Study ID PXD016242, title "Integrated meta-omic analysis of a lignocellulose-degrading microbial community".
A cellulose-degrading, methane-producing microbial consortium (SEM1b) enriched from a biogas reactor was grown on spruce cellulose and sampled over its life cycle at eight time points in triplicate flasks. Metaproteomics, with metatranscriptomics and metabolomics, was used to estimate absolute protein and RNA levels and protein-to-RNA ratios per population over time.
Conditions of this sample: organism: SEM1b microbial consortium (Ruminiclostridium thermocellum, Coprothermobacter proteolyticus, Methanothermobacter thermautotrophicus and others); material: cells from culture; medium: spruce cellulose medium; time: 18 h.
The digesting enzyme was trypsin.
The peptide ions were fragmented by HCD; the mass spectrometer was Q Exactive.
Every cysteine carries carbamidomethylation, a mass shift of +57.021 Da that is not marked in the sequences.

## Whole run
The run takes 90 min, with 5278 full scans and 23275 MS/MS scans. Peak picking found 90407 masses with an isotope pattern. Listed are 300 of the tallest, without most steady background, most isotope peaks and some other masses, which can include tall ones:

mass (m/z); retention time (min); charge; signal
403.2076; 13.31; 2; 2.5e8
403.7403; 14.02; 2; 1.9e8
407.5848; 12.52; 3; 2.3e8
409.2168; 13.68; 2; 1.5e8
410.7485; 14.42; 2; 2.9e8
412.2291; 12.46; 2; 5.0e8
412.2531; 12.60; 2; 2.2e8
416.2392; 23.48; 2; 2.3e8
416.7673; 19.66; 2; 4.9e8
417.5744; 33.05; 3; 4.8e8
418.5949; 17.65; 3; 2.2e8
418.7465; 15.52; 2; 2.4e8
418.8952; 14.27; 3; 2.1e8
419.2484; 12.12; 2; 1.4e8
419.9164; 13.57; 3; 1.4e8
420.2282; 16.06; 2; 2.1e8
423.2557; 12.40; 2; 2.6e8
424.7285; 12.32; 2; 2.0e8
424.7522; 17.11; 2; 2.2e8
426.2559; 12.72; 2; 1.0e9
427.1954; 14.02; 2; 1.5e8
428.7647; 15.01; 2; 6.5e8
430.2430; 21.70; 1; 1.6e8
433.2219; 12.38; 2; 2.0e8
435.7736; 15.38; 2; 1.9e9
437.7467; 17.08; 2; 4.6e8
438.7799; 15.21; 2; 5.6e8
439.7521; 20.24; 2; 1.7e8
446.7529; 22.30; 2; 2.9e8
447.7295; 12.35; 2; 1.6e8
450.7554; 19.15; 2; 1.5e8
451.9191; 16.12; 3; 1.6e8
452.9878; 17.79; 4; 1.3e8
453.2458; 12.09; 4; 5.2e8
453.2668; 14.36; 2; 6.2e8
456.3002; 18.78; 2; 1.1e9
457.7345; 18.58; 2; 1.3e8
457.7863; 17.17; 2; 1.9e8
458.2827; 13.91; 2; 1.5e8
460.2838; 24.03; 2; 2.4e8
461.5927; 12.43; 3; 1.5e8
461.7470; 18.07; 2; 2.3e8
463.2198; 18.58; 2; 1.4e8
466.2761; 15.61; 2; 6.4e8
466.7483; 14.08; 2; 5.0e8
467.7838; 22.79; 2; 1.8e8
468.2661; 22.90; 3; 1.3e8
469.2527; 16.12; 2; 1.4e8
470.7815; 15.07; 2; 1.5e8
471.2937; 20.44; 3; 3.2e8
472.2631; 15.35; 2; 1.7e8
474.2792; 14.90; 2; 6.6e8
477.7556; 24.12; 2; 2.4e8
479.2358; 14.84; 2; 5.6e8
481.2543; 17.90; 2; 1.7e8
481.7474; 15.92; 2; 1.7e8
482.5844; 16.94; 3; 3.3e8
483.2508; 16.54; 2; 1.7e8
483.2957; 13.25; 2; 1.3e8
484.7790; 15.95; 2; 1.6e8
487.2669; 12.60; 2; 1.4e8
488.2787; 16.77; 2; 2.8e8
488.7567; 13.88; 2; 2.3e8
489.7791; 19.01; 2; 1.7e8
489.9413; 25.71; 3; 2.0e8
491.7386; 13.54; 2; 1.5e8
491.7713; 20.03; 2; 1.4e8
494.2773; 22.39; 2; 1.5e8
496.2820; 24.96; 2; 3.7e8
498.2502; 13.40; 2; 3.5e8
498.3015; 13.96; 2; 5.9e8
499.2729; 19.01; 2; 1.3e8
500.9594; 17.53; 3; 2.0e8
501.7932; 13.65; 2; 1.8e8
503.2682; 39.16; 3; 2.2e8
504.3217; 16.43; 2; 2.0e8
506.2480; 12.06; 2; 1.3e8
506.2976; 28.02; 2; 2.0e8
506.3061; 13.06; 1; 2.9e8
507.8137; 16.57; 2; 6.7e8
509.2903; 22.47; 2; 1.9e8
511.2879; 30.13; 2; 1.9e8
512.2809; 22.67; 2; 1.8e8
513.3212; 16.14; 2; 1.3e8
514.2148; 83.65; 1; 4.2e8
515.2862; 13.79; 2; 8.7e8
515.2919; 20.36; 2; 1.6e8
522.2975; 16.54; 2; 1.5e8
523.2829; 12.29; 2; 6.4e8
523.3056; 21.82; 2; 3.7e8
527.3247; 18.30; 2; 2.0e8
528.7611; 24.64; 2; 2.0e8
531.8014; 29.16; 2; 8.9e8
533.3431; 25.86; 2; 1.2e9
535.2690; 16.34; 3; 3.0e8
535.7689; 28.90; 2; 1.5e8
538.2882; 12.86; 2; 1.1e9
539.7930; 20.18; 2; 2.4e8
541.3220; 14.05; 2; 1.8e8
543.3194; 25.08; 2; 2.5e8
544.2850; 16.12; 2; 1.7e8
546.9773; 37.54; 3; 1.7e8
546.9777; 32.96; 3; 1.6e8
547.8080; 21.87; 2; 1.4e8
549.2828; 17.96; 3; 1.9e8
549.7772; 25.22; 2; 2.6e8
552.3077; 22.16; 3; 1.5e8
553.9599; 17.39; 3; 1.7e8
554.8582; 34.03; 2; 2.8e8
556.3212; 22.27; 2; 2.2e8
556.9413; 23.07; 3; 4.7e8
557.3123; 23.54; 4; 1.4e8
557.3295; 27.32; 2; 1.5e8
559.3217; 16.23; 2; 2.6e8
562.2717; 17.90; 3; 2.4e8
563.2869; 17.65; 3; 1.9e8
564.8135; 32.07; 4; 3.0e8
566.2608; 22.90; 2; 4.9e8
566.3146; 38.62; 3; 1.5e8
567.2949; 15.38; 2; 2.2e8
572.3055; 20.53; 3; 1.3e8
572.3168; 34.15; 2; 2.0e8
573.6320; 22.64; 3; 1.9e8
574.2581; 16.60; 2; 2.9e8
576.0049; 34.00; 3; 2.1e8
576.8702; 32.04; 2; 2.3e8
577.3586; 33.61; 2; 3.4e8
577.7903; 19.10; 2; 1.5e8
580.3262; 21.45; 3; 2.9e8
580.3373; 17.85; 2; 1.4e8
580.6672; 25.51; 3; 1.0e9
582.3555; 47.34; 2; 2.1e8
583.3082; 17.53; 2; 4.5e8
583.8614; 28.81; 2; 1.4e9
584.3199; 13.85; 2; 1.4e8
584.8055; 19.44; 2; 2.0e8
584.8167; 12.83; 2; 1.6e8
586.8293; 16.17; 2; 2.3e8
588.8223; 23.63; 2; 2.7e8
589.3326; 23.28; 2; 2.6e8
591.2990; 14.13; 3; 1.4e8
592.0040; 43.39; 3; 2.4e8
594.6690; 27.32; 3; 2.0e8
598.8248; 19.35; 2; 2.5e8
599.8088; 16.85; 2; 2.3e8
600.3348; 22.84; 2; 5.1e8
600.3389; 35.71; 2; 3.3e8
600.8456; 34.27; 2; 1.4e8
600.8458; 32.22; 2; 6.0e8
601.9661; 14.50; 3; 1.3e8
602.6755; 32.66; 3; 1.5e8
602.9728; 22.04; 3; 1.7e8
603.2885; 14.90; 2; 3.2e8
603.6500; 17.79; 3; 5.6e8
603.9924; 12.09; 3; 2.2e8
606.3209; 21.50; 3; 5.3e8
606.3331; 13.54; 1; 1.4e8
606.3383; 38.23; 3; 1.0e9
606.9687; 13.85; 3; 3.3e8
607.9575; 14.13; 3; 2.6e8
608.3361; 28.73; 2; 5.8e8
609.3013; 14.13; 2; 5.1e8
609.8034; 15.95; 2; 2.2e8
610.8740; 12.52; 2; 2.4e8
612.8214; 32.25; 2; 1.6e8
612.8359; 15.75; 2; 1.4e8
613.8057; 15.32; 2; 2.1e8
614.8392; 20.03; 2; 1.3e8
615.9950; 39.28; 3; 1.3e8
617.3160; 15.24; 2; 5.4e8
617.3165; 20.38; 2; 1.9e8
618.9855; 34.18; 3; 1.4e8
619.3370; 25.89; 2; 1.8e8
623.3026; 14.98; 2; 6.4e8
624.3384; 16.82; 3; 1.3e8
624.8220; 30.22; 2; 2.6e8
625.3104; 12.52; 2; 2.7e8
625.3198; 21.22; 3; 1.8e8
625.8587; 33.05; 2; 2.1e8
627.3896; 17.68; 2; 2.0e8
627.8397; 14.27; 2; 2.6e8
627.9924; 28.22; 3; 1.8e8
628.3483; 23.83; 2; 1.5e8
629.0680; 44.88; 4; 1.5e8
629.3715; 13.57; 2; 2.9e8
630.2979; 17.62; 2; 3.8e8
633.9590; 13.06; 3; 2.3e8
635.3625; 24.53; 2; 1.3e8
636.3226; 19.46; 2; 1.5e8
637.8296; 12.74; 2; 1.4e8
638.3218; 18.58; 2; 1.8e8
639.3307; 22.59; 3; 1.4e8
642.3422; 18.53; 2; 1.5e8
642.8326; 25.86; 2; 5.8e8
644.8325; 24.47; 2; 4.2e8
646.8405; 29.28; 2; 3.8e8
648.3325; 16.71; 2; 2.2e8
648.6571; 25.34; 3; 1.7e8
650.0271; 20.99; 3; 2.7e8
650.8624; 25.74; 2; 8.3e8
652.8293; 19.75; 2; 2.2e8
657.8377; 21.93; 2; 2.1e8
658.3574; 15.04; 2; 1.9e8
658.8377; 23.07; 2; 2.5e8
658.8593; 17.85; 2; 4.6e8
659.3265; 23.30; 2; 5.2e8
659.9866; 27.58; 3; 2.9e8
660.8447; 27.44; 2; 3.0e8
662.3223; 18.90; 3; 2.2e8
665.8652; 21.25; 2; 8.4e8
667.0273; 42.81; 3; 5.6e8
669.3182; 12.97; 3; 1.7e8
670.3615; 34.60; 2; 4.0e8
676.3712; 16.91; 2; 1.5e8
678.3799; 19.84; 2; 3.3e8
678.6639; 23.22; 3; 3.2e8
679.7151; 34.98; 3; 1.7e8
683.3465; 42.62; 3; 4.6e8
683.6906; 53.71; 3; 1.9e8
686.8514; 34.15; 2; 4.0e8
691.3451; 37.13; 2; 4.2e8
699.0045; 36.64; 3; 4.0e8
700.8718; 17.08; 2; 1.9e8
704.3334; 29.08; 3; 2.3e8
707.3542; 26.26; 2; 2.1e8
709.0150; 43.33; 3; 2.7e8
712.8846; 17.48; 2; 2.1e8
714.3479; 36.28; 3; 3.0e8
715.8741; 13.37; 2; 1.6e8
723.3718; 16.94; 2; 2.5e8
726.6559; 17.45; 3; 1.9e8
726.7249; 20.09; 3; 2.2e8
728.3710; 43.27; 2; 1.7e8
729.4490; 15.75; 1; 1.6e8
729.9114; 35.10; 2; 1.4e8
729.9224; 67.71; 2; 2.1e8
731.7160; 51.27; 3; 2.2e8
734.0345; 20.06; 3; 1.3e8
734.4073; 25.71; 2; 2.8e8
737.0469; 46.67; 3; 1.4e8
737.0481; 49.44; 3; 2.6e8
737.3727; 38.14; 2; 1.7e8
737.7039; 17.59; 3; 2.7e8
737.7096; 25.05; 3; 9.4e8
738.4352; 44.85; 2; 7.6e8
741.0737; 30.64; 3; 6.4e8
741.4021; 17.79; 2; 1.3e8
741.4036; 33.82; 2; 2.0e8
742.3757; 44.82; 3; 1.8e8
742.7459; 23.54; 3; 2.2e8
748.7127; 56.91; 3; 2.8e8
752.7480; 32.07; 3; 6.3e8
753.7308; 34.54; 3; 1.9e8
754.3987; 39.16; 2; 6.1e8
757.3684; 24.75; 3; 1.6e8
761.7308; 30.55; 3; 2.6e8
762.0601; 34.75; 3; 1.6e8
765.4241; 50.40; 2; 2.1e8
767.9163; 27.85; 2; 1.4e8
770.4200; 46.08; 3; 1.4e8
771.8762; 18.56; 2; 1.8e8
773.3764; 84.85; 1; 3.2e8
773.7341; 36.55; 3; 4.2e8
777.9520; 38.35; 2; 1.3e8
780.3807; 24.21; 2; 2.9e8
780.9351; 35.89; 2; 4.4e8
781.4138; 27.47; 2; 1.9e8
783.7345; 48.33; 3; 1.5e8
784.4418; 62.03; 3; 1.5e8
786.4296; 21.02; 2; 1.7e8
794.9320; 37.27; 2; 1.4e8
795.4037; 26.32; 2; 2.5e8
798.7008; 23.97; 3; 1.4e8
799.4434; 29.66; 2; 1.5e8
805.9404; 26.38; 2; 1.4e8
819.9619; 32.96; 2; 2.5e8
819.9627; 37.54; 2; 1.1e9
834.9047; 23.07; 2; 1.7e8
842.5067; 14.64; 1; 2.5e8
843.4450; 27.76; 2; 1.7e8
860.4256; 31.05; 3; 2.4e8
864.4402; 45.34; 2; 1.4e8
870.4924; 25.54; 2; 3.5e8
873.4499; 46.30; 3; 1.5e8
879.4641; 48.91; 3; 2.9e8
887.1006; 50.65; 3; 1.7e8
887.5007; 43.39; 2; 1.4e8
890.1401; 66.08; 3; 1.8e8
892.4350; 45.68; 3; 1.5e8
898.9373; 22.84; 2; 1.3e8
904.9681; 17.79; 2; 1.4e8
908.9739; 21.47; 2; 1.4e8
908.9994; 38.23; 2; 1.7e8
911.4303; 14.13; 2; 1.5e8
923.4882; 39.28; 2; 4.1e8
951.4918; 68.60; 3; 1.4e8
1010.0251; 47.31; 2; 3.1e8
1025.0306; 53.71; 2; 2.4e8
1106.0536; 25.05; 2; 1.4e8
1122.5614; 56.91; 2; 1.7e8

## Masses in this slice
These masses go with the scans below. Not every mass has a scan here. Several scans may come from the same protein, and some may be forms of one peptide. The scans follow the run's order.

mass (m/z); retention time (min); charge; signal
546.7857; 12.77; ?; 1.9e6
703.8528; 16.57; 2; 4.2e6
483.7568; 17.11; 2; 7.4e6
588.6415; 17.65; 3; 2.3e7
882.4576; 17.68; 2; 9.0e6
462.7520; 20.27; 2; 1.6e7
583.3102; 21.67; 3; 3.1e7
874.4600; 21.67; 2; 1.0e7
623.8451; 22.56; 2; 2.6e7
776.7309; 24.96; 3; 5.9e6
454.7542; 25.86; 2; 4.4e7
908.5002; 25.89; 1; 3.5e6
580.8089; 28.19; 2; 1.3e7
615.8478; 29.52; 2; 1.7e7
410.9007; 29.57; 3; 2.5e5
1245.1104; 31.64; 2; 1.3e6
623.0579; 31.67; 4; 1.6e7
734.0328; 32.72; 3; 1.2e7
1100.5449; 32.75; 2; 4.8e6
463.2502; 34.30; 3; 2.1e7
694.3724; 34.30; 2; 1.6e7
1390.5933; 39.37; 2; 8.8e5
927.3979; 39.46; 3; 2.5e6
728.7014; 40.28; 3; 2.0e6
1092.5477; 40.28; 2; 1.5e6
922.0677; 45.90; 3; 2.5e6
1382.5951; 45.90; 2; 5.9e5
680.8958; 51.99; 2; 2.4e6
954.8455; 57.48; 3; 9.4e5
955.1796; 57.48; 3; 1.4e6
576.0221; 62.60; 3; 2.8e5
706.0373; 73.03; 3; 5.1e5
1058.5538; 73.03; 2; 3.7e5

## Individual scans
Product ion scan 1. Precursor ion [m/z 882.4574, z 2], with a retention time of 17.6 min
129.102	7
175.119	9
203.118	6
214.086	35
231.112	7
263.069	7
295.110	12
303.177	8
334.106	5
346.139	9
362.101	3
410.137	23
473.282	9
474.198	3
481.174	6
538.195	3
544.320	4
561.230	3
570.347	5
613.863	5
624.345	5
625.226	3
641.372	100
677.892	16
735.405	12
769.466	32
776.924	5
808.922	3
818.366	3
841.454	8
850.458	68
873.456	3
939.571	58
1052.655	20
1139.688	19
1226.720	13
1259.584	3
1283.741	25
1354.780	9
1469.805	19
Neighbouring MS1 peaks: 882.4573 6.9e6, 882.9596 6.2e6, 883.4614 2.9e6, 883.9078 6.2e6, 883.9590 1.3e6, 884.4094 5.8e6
Sequence: FM(ox)DAGSSLGLKPAGLGAR
Certainty: 0.99
Other candidates: none in contention
Peak labels:
175.119 y1
231.112 b2-CH4SO
263.069 M(ox)D internal
295.110 b2
303.177 y3
334.106 M(ox)DA internal
346.139 b3-CH4SO
410.137 b3
473.282 y5
474.198 b5-CH4SO
481.174 b4
538.195 b5
544.320 y6
561.230 b6-CH4SO
570.347 y12++
613.863 y13++
624.345 y7-NH3
625.226 b6
641.372 y7
677.892 y15++
735.405 y16++
769.466 y8
776.924 y17-CH4SO++
808.922 y17++
818.366 b9-CH4SO
850.458 precursor-CH4SO++
873.456 precursor-H2O++
939.571 y10
1052.655 y11
1139.688 y12
1226.720 y13
1283.741 y14
1354.780 y15
1469.805 y16

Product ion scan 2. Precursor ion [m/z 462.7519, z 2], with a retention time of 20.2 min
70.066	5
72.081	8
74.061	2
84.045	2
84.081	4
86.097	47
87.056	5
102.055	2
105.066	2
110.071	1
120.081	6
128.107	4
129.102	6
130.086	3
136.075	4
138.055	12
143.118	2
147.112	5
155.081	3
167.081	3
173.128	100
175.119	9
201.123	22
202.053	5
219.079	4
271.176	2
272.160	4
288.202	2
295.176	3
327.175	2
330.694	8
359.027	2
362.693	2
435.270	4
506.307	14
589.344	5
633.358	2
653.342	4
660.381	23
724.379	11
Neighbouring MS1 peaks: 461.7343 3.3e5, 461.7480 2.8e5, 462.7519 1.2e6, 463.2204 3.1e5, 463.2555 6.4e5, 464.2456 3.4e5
Sequence: SIAM(ox)AFLR
Certainty: 0.99
Other candidates: none in contention
Peak labels:
86.097 Imm-L/I
120.081 Imm-F
173.128 a2
175.119 y1
201.123 b2
219.079 AM(ox) internal
271.176 y2-NH3
272.160 b3
288.202 y2
295.176 y5-CH4SO++
327.175 y5++
330.694 y6-CH4SO++
362.693 y6++
435.270 y3
506.307 y4
589.344 y5-CH4SO
653.342 y5
660.381 y6-CH4SO
724.379 y6

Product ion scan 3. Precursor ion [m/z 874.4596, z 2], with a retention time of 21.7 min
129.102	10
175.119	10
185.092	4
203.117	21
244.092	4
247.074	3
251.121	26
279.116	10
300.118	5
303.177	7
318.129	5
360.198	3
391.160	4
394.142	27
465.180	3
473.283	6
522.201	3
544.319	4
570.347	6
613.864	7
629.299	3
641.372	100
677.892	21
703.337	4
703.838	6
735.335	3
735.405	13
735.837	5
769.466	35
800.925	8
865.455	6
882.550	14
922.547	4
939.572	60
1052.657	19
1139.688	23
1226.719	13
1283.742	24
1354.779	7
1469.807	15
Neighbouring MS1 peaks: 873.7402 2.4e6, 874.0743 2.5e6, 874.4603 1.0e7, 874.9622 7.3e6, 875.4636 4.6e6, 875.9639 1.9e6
Against scan 1, the neutral mass is about 16.00 Da lighter. Recurring here: that scan's y12++, y13, y13++, y14, y15, y15++, y16 and y16++. Shifted by that mass, divided by the ion's charge: that scan's b2 to 279.116, b3 to 394.142, b4 to 465.180, b5 to 522.201, y17++ to 800.925.
Sequence: FMDAGSSLGLKPAGLGAR
Certainty: 0.99
Other candidates: none in contention
Peak labels:
175.119 y1
244.092 DAG internal
247.074 MD internal
251.121 a2
279.116 b2
303.177 y3
394.142 b3
465.180 b4
473.283 y5
522.201 b5
544.319 y6
570.347 y12++
613.864 y13++
641.372 y7
677.892 y15++
735.405 y16++
769.466 y8
800.925 y17++
865.455 precursor-H2O++
882.550 y9
922.547 y10-NH3
939.572 y10
1052.657 y11
1139.688 y12
1226.719 y13
1283.742 y14
1354.779 y15
1469.807 y16

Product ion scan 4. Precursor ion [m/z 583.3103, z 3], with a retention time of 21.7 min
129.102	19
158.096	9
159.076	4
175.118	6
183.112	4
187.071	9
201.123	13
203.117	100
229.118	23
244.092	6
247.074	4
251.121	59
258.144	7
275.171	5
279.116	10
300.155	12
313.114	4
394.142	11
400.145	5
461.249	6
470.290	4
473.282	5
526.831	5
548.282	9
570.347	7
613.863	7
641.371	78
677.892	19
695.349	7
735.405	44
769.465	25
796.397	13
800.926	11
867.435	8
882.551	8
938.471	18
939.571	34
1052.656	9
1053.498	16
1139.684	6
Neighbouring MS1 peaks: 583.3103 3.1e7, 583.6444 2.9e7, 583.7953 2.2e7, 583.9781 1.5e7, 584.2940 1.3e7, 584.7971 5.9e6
The same neutral mass as scan 3, at another charge and at about the same time. The peaks in common include scan 3's y10, y11, y12, y12++, y13++, y15++, y16++ and y17++.
Sequence: FMDAGSSLGLKPAGLGAR
Certainty: 0.99
Other candidates: none in contention
Peak labels:
159.076 DA-CO internal
175.118 y1
183.112 SL-H2O internal
187.071 DA internal
201.123 SL internal
244.092 DAG internal
247.074 MD internal
251.121 a2
258.144 SLG internal
279.116 b2
394.142 b3
470.290 y10++
473.282 y5
526.831 y11++
570.347 y12++
613.863 y13++
641.371 y7
677.892 y15++
735.405 y16++
769.465 y8
800.926 y17++
882.551 y9
939.571 y10
1052.656 y11
1139.684 y12
Looks chimeric with: IDAATFSWQK, 2+, precursor 583.79. Ions: b2 229.118, y2 275.171, b3 300.155, y3 461.249, y4 548.282, y5 695.349, y6 796.397, y7 867.435, y8 938.471, y9 1053.498

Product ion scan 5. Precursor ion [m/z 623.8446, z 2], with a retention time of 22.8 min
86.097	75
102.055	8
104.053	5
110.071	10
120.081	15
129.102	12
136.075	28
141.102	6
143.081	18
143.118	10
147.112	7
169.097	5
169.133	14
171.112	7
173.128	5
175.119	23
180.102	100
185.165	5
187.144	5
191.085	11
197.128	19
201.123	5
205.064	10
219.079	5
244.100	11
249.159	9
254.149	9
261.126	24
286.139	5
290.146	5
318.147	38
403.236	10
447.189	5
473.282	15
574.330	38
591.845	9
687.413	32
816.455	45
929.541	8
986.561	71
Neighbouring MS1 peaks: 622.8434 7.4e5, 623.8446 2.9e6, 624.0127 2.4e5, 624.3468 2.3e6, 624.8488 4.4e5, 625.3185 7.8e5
Sequence: LM(ox)GLEITGGIAR
Certainty: 0.99
Other candidates: none in contention
Peak labels:
86.097 Imm-L/I
102.055 Imm-E
104.053 Imm-M
143.118 GL-CO internal
171.112 GL internal
175.119 y1
197.128 b2-CH4SO
205.064 M(ox)G internal
254.149 b3-CH4SO
261.126 b2
318.147 b3
447.189 M(ox)GLE internal
473.282 y5
574.330 y6
591.845 precursor-CH4SO++
687.413 y7
816.455 y8
929.541 y9
986.561 y10

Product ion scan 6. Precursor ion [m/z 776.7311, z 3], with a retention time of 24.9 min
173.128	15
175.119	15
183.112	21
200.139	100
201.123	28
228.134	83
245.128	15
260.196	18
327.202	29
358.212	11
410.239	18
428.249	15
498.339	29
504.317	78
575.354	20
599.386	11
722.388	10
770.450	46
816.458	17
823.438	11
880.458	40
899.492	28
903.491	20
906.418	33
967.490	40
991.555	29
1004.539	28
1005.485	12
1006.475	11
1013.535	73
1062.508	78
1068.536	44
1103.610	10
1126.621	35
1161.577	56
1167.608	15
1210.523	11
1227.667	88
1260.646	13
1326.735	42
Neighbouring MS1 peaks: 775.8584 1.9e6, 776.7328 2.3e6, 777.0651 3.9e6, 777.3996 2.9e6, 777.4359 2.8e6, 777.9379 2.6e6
Sequence: KVFSEGEEVGVVTSGTM(ox)APFLK
Certainty: 0.99
Other candidates: none in contention
Peak labels:
260.196 y2
358.212 b3-NH3
504.317 y4
575.354 y5
722.388 y6
816.458 y8-CH4SO
823.438 y7
880.458 y8
903.491 y9-CH4SO
906.418 b8
967.490 y9
1004.539 y10-CH4SO
1005.485 b9
1062.508 b10
1068.536 y10
1103.610 y11-CH4SO
1161.577 b11
1167.608 y11
1260.646 b12

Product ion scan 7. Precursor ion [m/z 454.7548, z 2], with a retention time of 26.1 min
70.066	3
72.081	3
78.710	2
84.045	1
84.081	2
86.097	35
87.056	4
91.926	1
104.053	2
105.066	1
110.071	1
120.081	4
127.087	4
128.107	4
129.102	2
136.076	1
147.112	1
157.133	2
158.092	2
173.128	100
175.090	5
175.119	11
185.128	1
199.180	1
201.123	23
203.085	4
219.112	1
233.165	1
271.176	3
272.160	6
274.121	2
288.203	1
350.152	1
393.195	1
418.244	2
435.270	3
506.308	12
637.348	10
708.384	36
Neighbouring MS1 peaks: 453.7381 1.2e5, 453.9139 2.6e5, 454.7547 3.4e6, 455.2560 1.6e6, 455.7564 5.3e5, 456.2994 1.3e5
Against scan 2, this peptide measures about 15.99 Da lighter. The peaks in common include scan 2's b2, b3, y1, y2, y3 and y4. Moved by the same mass: that scan's y5 to 637.348, y6 to 708.384.
Sequence: SIAMAFLR
Certainty: 0.99
Other candidates: none in contention
Peak labels:
86.097 Imm-L/I
104.053 Imm-M
120.081 Imm-F
157.133 IA-CO internal
158.092 y1-NH3
173.128 a2
175.090 AM-CO internal
175.119 y1
185.128 IA internal
201.123 b2
203.085 AM internal
219.112 AF internal
271.176 y2-NH3
272.160 b3
274.121 AMA internal
288.203 y2
350.152 MAF internal
418.244 y3-NH3
435.270 y3
506.308 y4
637.348 y5
708.384 y6

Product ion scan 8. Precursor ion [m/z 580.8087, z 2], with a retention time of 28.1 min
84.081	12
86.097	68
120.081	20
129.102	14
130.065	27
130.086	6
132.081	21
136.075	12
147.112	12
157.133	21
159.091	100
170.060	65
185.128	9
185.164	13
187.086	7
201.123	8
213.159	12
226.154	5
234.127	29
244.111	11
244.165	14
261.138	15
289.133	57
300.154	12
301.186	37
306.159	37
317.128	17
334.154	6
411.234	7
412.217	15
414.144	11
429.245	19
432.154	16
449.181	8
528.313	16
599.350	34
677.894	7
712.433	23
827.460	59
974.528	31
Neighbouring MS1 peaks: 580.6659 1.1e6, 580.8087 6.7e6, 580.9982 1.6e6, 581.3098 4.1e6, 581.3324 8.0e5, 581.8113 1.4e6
Sequence: WFDIAVQGPK
Certainty: 0.99
Other candidates: none in contention
Peak labels:
84.081 Imm-K-NH3
86.097 Imm-L/I
120.081 Imm-F
129.102 y1-H2O
130.086 y1-NH3
147.112 y1
157.133 IA-CO internal
159.091 Imm-W
185.128 IA internal
226.154 y2-H2O
244.165 y2
300.154 DIA internal
301.186 y3
306.159 a2
334.154 b2
411.234 y4-H2O
412.217 y4-NH3
429.245 y4
449.181 b3
528.313 y5
599.350 y6
712.433 y7
827.460 y8
974.528 y9

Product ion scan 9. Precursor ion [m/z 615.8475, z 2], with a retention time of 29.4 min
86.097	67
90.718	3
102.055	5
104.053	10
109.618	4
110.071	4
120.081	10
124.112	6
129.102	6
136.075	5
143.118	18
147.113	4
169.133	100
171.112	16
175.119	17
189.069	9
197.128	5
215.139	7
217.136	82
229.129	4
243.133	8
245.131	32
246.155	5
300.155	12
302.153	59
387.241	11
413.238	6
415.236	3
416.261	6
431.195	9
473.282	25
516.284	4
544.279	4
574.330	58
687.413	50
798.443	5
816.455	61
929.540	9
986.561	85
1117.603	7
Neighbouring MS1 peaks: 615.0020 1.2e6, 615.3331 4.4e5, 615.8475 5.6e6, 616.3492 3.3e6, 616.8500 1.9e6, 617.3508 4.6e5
Against scan 5, the neutral mass is about 15.99 Da lighter. Recurring here: scan 5's y1, y5, y6, y7, y8, y9 and y10. Shifted by that mass: that scan's b2 to 245.131, b3 to 302.153.
Sequence: LMGLEITGGIAR
Certainty: 0.99
Other candidates: none in contention
Peak labels:
86.097 Imm-L/I
102.055 Imm-E
104.053 Imm-M
143.118 GL-CO internal
171.112 GL internal
175.119 y1
189.069 MG internal
197.128 IT-H2O internal
215.139 IT internal
217.136 a2
229.129 y2-NH3
243.133 LE internal
245.131 b2
246.155 y2
300.155 GLE internal
302.153 b3
387.241 a4
413.238 GLEI internal
415.236 b4
416.261 y4
431.195 MGLE internal
473.282 y5
516.284 a5
544.279 b5
574.330 y6
687.413 y7
798.443 y8-H2O
816.455 y8
929.540 y9
986.561 y10
1117.603 y11

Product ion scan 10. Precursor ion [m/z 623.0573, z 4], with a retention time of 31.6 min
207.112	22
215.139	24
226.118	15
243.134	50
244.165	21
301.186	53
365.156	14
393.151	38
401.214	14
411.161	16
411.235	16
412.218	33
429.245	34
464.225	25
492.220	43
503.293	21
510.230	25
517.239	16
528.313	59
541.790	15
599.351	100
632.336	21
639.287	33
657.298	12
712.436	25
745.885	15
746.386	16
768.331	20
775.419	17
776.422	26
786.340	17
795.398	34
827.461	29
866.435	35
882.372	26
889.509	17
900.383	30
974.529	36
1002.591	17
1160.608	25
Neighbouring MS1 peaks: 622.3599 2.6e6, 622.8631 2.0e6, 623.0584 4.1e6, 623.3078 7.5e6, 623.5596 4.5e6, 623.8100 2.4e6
Compared with scan 8, this peptide measures about 1328.60 Da heavier. Shared peaks include that scan's y2, y3, y4, y5, y6, y7, y8 and y9.
Sequence: EGSHVFENVSDKWFDIAVQGPK
Certainty: 0.99
Other candidates: none in contention
Peak labels:
244.165 y2
301.186 y3
393.151 b4-H2O
411.161 b4
411.235 y4-H2O
412.218 y4-NH3
429.245 y4
492.220 b5-H2O
510.230 b5
517.239 SDKW internal
528.313 y5
599.351 y6
639.287 b6-H2O
657.298 b6
712.436 y7
745.885 y13++
746.386 y13++ 13C
768.331 b7-H2O
786.340 b7
827.461 y8
882.372 b8-H2O
900.383 b8
974.529 y9
1160.608 y10

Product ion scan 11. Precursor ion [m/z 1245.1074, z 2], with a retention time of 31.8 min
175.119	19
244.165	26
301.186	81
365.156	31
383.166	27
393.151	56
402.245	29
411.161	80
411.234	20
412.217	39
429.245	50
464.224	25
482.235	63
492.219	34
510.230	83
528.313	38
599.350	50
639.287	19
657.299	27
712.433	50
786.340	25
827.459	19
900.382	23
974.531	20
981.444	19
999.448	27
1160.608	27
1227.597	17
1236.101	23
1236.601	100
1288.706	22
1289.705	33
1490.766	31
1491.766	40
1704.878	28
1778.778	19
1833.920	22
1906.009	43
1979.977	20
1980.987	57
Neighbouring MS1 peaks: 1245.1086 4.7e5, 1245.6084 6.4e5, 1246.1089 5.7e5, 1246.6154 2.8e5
Same neutral mass as scan 10, at another charge and at about the same time. The peaks in common include that scan's y3, y4, y5, y6, y7, y8, y9 and y10.
Sequence: EGSHVFENVSDKWFDIAVQGPK
Certainty: 0.99
Other candidates: none in contention
Peak labels:
244.165 y2
301.186 y3
383.166 a4
393.151 b4-H2O
411.161 b4
411.234 y4-H2O
412.217 y4-NH3
429.245 y4
482.235 a5
492.219 b5-H2O
510.230 b5
528.313 y5
599.350 y6
639.287 b6-H2O
657.299 b6
712.433 y7
786.340 b7
827.459 y8
900.382 b8
974.531 y9
981.444 b17++
999.448 b9
1160.608 y10
1236.101 precursor-H2O++
1236.601 precursor-NH3++
1288.706 y11
1289.705 y11 13C
1490.766 y13
1491.766 y13 13C
1979.977 y17

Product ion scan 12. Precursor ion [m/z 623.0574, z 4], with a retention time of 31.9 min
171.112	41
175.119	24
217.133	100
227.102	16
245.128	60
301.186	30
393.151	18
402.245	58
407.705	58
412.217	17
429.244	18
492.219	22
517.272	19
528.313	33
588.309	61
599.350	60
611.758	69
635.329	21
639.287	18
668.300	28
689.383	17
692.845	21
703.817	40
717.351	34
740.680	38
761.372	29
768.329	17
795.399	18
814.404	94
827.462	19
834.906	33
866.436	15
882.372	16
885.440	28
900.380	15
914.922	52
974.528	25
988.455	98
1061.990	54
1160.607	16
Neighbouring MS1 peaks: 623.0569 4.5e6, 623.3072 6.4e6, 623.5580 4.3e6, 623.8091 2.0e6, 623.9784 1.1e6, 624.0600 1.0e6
The same neutral mass as scan 11, at another charge and at about the same time. The peaks in common include scan 11's b8, y3, y4, y5, y6, y8, y9 and y10.
Sequence: EGSHVFENVSDKWFDIAVQGPK
Certainty: 0.90
Other candidates: none in contention
Peak labels:
301.186 y3
393.151 b4-H2O
412.217 y4-NH3
429.244 y4
492.219 b5-H2O
528.313 y5
599.350 y6
639.287 b6-H2O
768.329 b7-H2O
827.462 y8
882.372 b8-H2O
900.380 b8
974.528 y9
1160.607 y10

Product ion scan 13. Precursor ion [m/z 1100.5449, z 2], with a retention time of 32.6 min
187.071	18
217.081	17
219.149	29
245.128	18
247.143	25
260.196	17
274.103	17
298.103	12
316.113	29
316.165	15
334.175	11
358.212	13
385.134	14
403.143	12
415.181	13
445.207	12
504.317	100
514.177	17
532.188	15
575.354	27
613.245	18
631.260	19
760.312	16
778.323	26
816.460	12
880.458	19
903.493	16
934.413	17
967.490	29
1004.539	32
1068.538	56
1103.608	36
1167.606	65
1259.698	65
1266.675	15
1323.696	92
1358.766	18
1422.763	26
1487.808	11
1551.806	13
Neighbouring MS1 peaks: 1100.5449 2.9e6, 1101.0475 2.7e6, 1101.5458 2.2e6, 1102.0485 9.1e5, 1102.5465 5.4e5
Against scan 6, the neutral mass is about 128.10 Da lighter. Recurring here: scan 6's y2, y4, y5, y8, y9, y10 and y11. Moved by the same mass: that scan's b8 to 778.323 (b7 here), b10 to 934.413 (b9 here).
Sequence: VFSEGEEVGVVTSGTM(ox)APFLK
Certainty: 0.99
Other candidates: none in contention
Peak labels:
187.071 EG internal
217.081 SE internal
219.149 a2
245.128 PF internal
247.143 b2
260.196 y2
274.103 SEG internal
298.103 EGE-H2O internal
316.113 EGE internal
316.165 b3-H2O
334.175 b3
358.212 PFL internal
403.143 SEGE internal
415.181 GEEV internal
445.207 b4-H2O
504.317 y4
575.354 y5
760.312 b7-H2O
778.323 b7
816.460 y8-CH4SO
880.458 y8
903.493 y9-CH4SO
934.413 b9
967.490 y9
1004.539 y10-CH4SO
1068.538 y10
1103.608 y11-CH4SO
1167.606 y11
1259.698 y13-CH4SO
1266.675 y12
1323.696 y13
1358.766 y14-CH4SO
1422.763 y14
1487.808 y15-CH4SO
1551.806 y15

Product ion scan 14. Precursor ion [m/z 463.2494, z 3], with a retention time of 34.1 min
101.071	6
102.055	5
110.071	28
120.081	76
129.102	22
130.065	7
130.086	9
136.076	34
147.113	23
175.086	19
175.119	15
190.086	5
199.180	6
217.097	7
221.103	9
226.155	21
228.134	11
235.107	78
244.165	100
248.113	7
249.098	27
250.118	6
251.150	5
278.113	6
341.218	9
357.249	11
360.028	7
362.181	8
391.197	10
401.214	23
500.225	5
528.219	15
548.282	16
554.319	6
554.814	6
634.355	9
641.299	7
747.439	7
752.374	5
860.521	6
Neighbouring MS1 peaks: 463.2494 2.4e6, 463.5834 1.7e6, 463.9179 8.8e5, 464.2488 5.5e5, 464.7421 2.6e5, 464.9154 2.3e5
Sequence: DFQHILNYLPK
Certainty: 0.99
Other candidates: none in contention
Peak labels:
101.071 Imm-Q
110.071 Imm-H
120.081 Imm-F
129.102 y1-H2O
130.086 y1-NH3
136.076 Imm-Y
147.113 y1
226.155 y2-H2O
228.134 LN internal
235.107 a2
244.165 y2
250.118 NY-CO internal
251.150 HI internal
278.113 NY internal
341.218 ILN internal
357.249 y3
391.197 LNY internal
500.225 a4
528.219 b4
554.814 y9-NH3++
634.355 y5
641.299 b5
747.439 y6
860.521 y7

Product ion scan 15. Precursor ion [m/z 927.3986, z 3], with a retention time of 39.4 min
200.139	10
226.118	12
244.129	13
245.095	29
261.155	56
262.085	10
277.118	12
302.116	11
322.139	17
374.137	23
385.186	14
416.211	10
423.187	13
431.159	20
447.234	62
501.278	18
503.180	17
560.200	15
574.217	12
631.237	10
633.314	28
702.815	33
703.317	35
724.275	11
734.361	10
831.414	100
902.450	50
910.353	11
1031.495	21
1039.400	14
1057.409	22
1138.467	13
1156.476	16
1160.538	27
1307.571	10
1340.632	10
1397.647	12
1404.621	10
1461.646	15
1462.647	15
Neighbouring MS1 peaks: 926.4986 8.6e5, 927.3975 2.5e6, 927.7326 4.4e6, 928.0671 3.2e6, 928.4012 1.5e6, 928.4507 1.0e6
Sequence: TGYTGEDGFEVYGPM(ox)EEAPTWWNK
Certainty: 0.99
Other candidates: none in contention
Peak labels:
244.129 y2-NH3
245.095 PM(ox) internal
261.155 y2
277.118 FE internal
302.116 GPM(ox) internal
322.139 b3
374.137 PM(ox)E internal
385.186 PTW internal
416.211 y6++
423.187 b4
431.159 GPM(ox)E internal
447.234 y3
503.180 PM(ox)EE internal
574.217 PM(ox)EEA internal
633.314 y4
702.815 y11++
703.317 y11++ 13C
724.275 b7
734.361 y5
831.414 y6
902.450 y7
910.353 b9-H2O
1031.495 y8
1039.400 b10-H2O
1057.409 b10
1138.467 b11-H2O
1156.476 b11
1160.538 y9
1307.571 y10
1340.632 y11-CH4SO
1397.647 y12-CH4SO
1404.621 y11
1461.646 y12
1462.647 y12 13C

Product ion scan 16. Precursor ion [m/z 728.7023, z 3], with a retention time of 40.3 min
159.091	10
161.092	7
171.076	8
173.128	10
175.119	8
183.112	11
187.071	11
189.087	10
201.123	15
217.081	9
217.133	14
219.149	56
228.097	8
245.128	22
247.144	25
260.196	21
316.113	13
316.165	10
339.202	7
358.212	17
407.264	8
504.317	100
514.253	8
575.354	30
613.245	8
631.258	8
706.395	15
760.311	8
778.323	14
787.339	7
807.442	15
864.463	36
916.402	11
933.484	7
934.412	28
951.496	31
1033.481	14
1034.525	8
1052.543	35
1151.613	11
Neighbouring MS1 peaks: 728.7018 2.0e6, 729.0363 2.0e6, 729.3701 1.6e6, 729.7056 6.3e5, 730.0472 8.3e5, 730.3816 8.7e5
Compared with scan 13, this peptide measures about 15.99 Da lighter. Recurring here: that scan's b2, b7, b9, y2, y4 and y5. Shifted by that mass: scan 13's y8 to 864.463, y9 to 951.496, y10 to 1052.543, y11 to 1151.613.
Sequence: VFSEGEEVGVVTSGTMAPFLK
Certainty: 0.99
Other candidates: none in contention
Peak labels:
161.092 TS-CO internal
171.076 TS-H2O internal
173.128 VT-CO internal
183.112 VT-H2O internal
187.071 EG internal
189.087 TS internal
201.123 VT internal
217.081 SE internal
217.133 PF-CO internal
219.149 a2
245.128 PF internal
247.144 b2
260.196 y2
316.113 EGE internal
316.165 b3-H2O
358.212 PFL internal
407.264 y3
504.317 y4
575.354 y5
706.395 y6
760.311 b7-H2O
778.323 b7
807.442 y7
864.463 y8
916.402 b9-H2O
933.484 y9-H2O
934.412 b9
951.496 y9
1033.481 b10
1034.525 y10-H2O
1052.543 y10
1151.613 y11

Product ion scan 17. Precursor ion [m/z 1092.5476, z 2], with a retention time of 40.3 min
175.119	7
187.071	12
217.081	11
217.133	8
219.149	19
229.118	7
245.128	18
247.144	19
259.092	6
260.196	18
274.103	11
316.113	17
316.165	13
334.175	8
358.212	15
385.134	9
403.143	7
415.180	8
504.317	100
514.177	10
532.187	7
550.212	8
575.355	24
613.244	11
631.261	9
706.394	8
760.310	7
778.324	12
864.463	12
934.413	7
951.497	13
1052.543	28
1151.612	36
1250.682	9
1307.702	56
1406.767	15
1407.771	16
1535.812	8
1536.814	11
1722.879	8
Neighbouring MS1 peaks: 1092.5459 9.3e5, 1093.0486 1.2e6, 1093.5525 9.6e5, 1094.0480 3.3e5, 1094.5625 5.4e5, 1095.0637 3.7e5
The same neutral mass as scan 16, at another charge and at about the same time. The peaks in common include scan 16's y2, y4, y5, y6, y8, y9, y10 and y11.
Sequence: VFSEGEEVGVVTSGTMAPFLK
Certainty: 0.99
Other candidates: none in contention
Peak labels:
187.071 EG internal
217.081 SE internal
217.133 PF-CO internal
219.149 a2
229.118 EV internal
245.128 PF internal
247.144 b2
259.092 EE internal
260.196 y2
274.103 SEG internal
316.113 EGE internal
316.165 b3-H2O
334.175 b3
358.212 PFL internal
403.143 SEGE internal
415.180 GEEV internal
504.317 y4
575.355 y5
706.394 y6
760.310 b7-H2O
778.324 b7
864.463 y8
934.413 b9
951.497 y9
1052.543 y10
1151.612 y11
1250.682 y12
1307.702 y13
1406.767 y14
1407.771 y14 13C
1535.812 y15
1536.814 y15 13C

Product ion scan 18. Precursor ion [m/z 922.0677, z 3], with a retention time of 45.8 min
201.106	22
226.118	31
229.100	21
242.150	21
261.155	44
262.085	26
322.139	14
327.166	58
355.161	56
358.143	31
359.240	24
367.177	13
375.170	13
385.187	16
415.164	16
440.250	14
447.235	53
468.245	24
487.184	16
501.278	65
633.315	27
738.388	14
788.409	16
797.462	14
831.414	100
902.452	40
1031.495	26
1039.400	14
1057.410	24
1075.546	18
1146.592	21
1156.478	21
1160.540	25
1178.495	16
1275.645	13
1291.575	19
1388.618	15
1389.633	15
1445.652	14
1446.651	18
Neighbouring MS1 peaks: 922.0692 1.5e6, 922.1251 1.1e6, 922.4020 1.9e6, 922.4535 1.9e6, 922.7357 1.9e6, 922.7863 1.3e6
Compared with scan 15, the neutral mass is about 15.99 Da lighter. Recurring here: that scan's b11, y2, y3, y4, y6, y7, y8 and y9. Shifted by that mass: scan 15's y10 to 1291.575, y11 to 1388.618, y12 to 1445.652.
Sequence: TGYTGEDGFEVYGPMEEAPTWWNK
Certainty: 0.99
Other candidates: none in contention
Peak labels:
201.106 PM-CO internal
229.100 PM internal
261.155 y2
322.139 b3
358.143 PME internal
367.177 PTW-H2O internal
385.187 PTW internal
415.164 GPME internal
447.235 y3
487.184 PMEE internal
633.315 y4
831.414 y6
902.452 y7
1031.495 y8
1039.400 b10-H2O
1057.410 b10
1156.478 b11
1160.540 y9
1291.575 y10
1388.618 y11
1389.633 y11 13C
1445.652 y12
1446.651 y12 13C

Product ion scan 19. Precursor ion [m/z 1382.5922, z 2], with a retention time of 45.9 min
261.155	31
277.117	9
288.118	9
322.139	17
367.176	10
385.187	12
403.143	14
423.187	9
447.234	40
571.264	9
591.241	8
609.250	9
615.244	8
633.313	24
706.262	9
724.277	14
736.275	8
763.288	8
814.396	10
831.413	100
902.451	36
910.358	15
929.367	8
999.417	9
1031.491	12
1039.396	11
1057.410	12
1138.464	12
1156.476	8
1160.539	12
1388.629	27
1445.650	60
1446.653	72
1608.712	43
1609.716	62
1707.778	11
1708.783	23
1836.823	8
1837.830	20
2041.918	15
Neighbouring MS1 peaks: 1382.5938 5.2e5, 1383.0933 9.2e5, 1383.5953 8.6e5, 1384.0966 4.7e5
Same neutral mass as scan 18, in a different charge state and at about the same time. Recurring here: that scan's y3, y4, y6, y7, y8, y9, y11 and y12.
Sequence: TGYTGEDGFEVYGPMEEAPTWWNK
Certainty: 0.99
Other candidates: none in contention
Peak labels:
261.155 y2
277.117 FE internal
288.118 TGE internal
322.139 b3
367.176 PTW-H2O internal
385.187 PTW internal
403.143 TGED internal
423.187 b4
447.234 y3
571.264 PTWW internal
591.241 b6-H2O
609.250 b6
633.313 y4
706.262 b7-H2O
724.277 b7
763.288 b8-H2O
831.413 y6
902.451 y7
910.358 b9-H2O
1031.491 y8
1039.396 b10-H2O
1057.410 b10
1138.464 b11-H2O
1156.476 b11
1160.539 y9
1388.629 y11
1445.650 y12
1446.653 y12 13C
1608.712 y13
1609.716 y13 13C
1707.778 y14
1836.823 y15

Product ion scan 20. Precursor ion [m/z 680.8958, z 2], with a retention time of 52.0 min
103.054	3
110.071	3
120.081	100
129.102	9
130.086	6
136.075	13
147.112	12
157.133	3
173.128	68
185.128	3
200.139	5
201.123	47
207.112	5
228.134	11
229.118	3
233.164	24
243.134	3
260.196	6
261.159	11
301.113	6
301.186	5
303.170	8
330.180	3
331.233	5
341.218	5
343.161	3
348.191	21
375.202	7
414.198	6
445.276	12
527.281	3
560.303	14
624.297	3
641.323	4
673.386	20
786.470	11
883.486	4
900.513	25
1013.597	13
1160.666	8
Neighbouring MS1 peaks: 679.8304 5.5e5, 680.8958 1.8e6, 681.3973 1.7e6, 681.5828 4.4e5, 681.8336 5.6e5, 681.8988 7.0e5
Sequence: SLFLNLLDNALK
Certainty: 0.99
Other candidates: none in contention
Peak labels:
120.081 Imm-F
129.102 y1-H2O
130.086 y1-NH3
147.112 y1
157.133 AL-CO internal
173.128 a2
185.128 AL internal
200.139 LN-CO internal
201.123 b2
228.134 LN internal
229.118 LD internal
233.164 LF-CO internal
260.196 y2
261.159 LF internal
301.113 DNA internal
330.180 b3-H2O
331.233 y3
341.218 LNL internal
343.161 LDN internal
348.191 b3
375.202 FLN internal
414.198 LDNA internal
445.276 y4
560.303 y5
673.386 y6
786.470 y7
883.486 y8-NH3
900.513 y8
1013.597 y9
1160.666 y10

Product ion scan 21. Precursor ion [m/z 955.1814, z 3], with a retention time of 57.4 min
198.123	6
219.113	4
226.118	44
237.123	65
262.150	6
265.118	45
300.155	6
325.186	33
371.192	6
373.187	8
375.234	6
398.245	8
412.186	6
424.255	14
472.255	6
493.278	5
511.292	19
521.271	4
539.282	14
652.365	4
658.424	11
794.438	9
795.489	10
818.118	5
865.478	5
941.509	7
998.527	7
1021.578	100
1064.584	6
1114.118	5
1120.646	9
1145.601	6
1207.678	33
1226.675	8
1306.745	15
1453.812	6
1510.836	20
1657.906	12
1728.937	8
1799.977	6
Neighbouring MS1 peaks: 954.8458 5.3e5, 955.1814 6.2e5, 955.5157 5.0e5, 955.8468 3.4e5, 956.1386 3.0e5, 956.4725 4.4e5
Sequence: TYFPQVVDLAAFGFVSVPEHGLIISR via the M+1 peak
Certainty: 0.98
Other candidates: none in contention
Peak labels:
198.123 PQ-CO internal
219.113 AF internal
226.118 PQ internal
237.123 a2
262.150 y2
265.118 b2
300.155 DLA internal
325.186 PQV internal
371.192 DLAA internal
373.187 FPQ internal
375.234 y3
398.245 y7++
412.186 b3
424.255 PQVV internal
472.255 FPQV internal
511.292 y9++
539.282 PQVVD internal
652.365 PQVVDL internal
658.424 y6
795.489 y7
1021.578 y9
1120.646 y10
1207.678 y11
1306.745 y12
1453.812 y13
1510.836 y14
1657.906 y15
1728.937 y16
1799.977 y17

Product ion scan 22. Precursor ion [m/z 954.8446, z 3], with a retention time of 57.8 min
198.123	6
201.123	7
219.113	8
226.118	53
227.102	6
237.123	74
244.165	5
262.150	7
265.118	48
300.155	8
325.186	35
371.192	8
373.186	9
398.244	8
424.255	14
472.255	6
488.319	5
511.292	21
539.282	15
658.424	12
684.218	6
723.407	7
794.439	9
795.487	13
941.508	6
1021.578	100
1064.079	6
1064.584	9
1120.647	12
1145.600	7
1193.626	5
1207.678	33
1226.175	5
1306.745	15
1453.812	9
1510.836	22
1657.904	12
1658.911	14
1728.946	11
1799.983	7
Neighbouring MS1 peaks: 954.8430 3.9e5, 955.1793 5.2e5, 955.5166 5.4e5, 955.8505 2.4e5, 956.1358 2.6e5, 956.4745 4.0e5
Sequence: TYFPQVVDLAAFGFVSVPEHGLIISR
Certainty: 0.99
Other candidates: none in contention
Peak labels:
198.123 PQ-CO internal
201.123 IS internal
219.113 AF internal
226.118 PQ internal
227.102 PE internal
237.123 a2
262.150 y2
265.118 b2
300.155 DLA internal
325.186 PQV internal
371.192 DLAA internal
373.186 FPQ internal
398.244 y7++
424.255 PQVV internal
472.255 FPQV internal
488.319 y4
511.292 y9++
539.282 PQVVD internal
658.424 y6
795.487 y7
1021.578 y9
1064.079 y20++
1064.584 y20++ 13C
1120.647 y10
1207.678 y11
1226.175 y23++
1306.745 y12
1453.812 y13
1510.836 y14
1657.904 y15
1658.911 y15 13C
1728.946 y16
1799.983 y17

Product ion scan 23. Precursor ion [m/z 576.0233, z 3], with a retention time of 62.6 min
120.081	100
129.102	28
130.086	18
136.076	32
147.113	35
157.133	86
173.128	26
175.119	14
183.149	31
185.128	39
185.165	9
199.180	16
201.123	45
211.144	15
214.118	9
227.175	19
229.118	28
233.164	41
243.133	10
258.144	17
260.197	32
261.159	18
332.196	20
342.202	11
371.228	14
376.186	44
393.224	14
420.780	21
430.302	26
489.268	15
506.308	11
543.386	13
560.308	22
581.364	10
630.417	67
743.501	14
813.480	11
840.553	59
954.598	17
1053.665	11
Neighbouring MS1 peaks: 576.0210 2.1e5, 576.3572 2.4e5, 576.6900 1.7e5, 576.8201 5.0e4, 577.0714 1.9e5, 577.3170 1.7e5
Sequence: not identified

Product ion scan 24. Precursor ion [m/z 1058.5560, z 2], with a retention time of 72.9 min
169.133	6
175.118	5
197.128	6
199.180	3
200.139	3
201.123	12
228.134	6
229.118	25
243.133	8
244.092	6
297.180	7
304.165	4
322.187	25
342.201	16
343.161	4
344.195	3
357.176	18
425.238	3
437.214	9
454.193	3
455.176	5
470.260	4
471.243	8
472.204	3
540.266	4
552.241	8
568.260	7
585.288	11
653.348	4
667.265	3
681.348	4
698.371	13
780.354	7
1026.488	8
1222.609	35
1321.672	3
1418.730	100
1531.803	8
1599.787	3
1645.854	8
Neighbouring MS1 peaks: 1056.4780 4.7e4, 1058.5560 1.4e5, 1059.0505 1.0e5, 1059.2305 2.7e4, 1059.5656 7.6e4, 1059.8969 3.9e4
Sequence: DLLENLPVPVFVLDDDFR
Certainty: 0.99
Other candidates: none in contention
Peak labels:
169.133 PV-CO internal
175.118 y1
197.128 PV internal
200.139 NL-CO internal
201.123 a2
228.134 NL internal
229.118 b2
243.133 LE internal
244.092 EN internal
322.187 y2
342.201 b3
344.195 PVF internal
357.176 LEN internal
437.214 y3
470.260 LLEN internal
471.243 b4
552.241 y4
568.260 b5-NH3
585.288 b5
667.265 y5
681.348 b6-NH3
698.371 b6
780.354 y6
1026.488 y8
1222.609 y10
1321.672 y11
1418.730 y12
1531.803 y13
1645.854 y14

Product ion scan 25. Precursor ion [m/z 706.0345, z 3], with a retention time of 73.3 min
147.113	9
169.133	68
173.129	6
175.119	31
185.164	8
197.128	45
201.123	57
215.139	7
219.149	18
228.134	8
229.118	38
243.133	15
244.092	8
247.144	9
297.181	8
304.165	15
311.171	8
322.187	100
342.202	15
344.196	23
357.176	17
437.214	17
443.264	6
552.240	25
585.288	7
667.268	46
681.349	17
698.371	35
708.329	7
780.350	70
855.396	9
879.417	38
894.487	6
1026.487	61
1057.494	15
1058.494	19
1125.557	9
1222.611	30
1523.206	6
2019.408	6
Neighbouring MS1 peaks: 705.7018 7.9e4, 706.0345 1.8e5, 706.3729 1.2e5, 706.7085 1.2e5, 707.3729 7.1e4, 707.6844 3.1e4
The same neutral mass as scan 24, in a different charge state and at about the same time. Shared peaks include that scan's y1, y2, y3, y4, y5, y6, y8 and y10.
Sequence: DLLENLPVPVFVLDDDFR
Certainty: 0.99
Other candidates: none in contention
Peak labels:
169.133 PV-CO internal
175.119 y1
197.128 PV internal
201.123 a2
215.139 LE-CO internal
219.149 VF-CO internal
228.134 NL internal
229.118 b2
243.133 LE internal
244.092 EN internal
247.144 VF internal
322.187 y2
342.202 b3
344.196 PVF internal
357.176 LEN internal
437.214 y3
443.264 VPVF internal
552.240 y4
585.288 b5
667.268 y5
681.349 b6-NH3
698.371 b6
780.350 y6
879.417 y7
894.487 b8
1026.487 y8
1125.557 y9
1222.611 y10

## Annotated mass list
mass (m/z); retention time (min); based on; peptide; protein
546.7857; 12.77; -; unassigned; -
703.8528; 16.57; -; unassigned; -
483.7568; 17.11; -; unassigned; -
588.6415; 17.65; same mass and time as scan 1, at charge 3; FM(ox)DAGSSLGLKPAGLGAR; gcvT
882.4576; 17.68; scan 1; FM(ox)DAGSSLGLKPAGLGAR; gcvT
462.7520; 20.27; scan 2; SIAM(ox)AFLR; gcvT
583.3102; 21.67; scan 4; FMDAGSSLGLKPAGLGAR; gcvT
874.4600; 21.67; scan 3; FMDAGSSLGLKPAGLGAR; gcvT
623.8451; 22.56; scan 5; LM(ox)GLEITGGIAR; gcvT
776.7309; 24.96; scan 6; KVFSEGEEVGVVTSGTM(ox)APFLK; gcvT
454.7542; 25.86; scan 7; SIAMAFLR; gcvT
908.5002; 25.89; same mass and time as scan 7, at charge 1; SIAMAFLR; gcvT
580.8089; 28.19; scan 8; WFDIAVQGPK; gcvT
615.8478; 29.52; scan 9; LMGLEITGGIAR; gcvT
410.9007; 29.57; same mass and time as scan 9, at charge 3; LMGLEITGGIAR; gcvT
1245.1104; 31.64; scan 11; EGSHVFENVSDKWFDIAVQGPK; gcvT
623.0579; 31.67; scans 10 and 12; EGSHVFENVSDKWFDIAVQGPK; gcvT
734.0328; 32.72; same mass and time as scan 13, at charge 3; VFSEGEEVGVVTSGTM(ox)APFLK; gcvT
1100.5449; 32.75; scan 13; VFSEGEEVGVVTSGTM(ox)APFLK; gcvT
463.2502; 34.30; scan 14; DFQHILNYLPK; gcvT
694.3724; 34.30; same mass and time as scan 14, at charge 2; DFQHILNYLPK; gcvT
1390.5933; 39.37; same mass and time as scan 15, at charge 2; TGYTGEDGFEVYGPM(ox)EEAPTWWNK; gcvT
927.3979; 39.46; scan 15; TGYTGEDGFEVYGPM(ox)EEAPTWWNK; gcvT
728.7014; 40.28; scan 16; VFSEGEEVGVVTSGTMAPFLK; gcvT
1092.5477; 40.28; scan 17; VFSEGEEVGVVTSGTMAPFLK; gcvT
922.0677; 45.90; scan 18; TGYTGEDGFEVYGPMEEAPTWWNK; gcvT
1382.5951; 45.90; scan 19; TGYTGEDGFEVYGPMEEAPTWWNK; gcvT
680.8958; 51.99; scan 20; SLFLNLLDNALK; histidine kinase (B5Y818)
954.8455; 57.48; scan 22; TYFPQVVDLAAFGFVSVPEHGLIISR; gcvT
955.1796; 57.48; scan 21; TYFPQVVDLAAFGFVSVPEHGLIISR via the M+1 peak; gcvT
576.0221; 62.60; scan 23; unassigned; -
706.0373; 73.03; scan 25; DLLENLPVPVFVLDDDFR; histidine kinase (B5Y818)
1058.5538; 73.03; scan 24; DLLENLPVPVFVLDDDFR; histidine kinase (B5Y818)

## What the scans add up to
- Scans 1, 2, 3, 4, 5, 6, 7, 8, 9, 10, 11, 12, 13, 14, 15, 16, 17, 18, 19, 21 and 22: 10 peptides of Aminomethyltransferase (gcvT, B5Y9D5, Coprothermobacter proteolyticus). These scans cover residues 119-151, 158-225, 281-292, 296-317 and 319-326 of its 361 residues.
- Scans 20, 24 and 25: 2 peptides of histidine kinase (COPRO5265_0560, B5Y818, Coprothermobacter proteolyticus). These scans cover residues 40-57 and 257-268 of its 357 residues.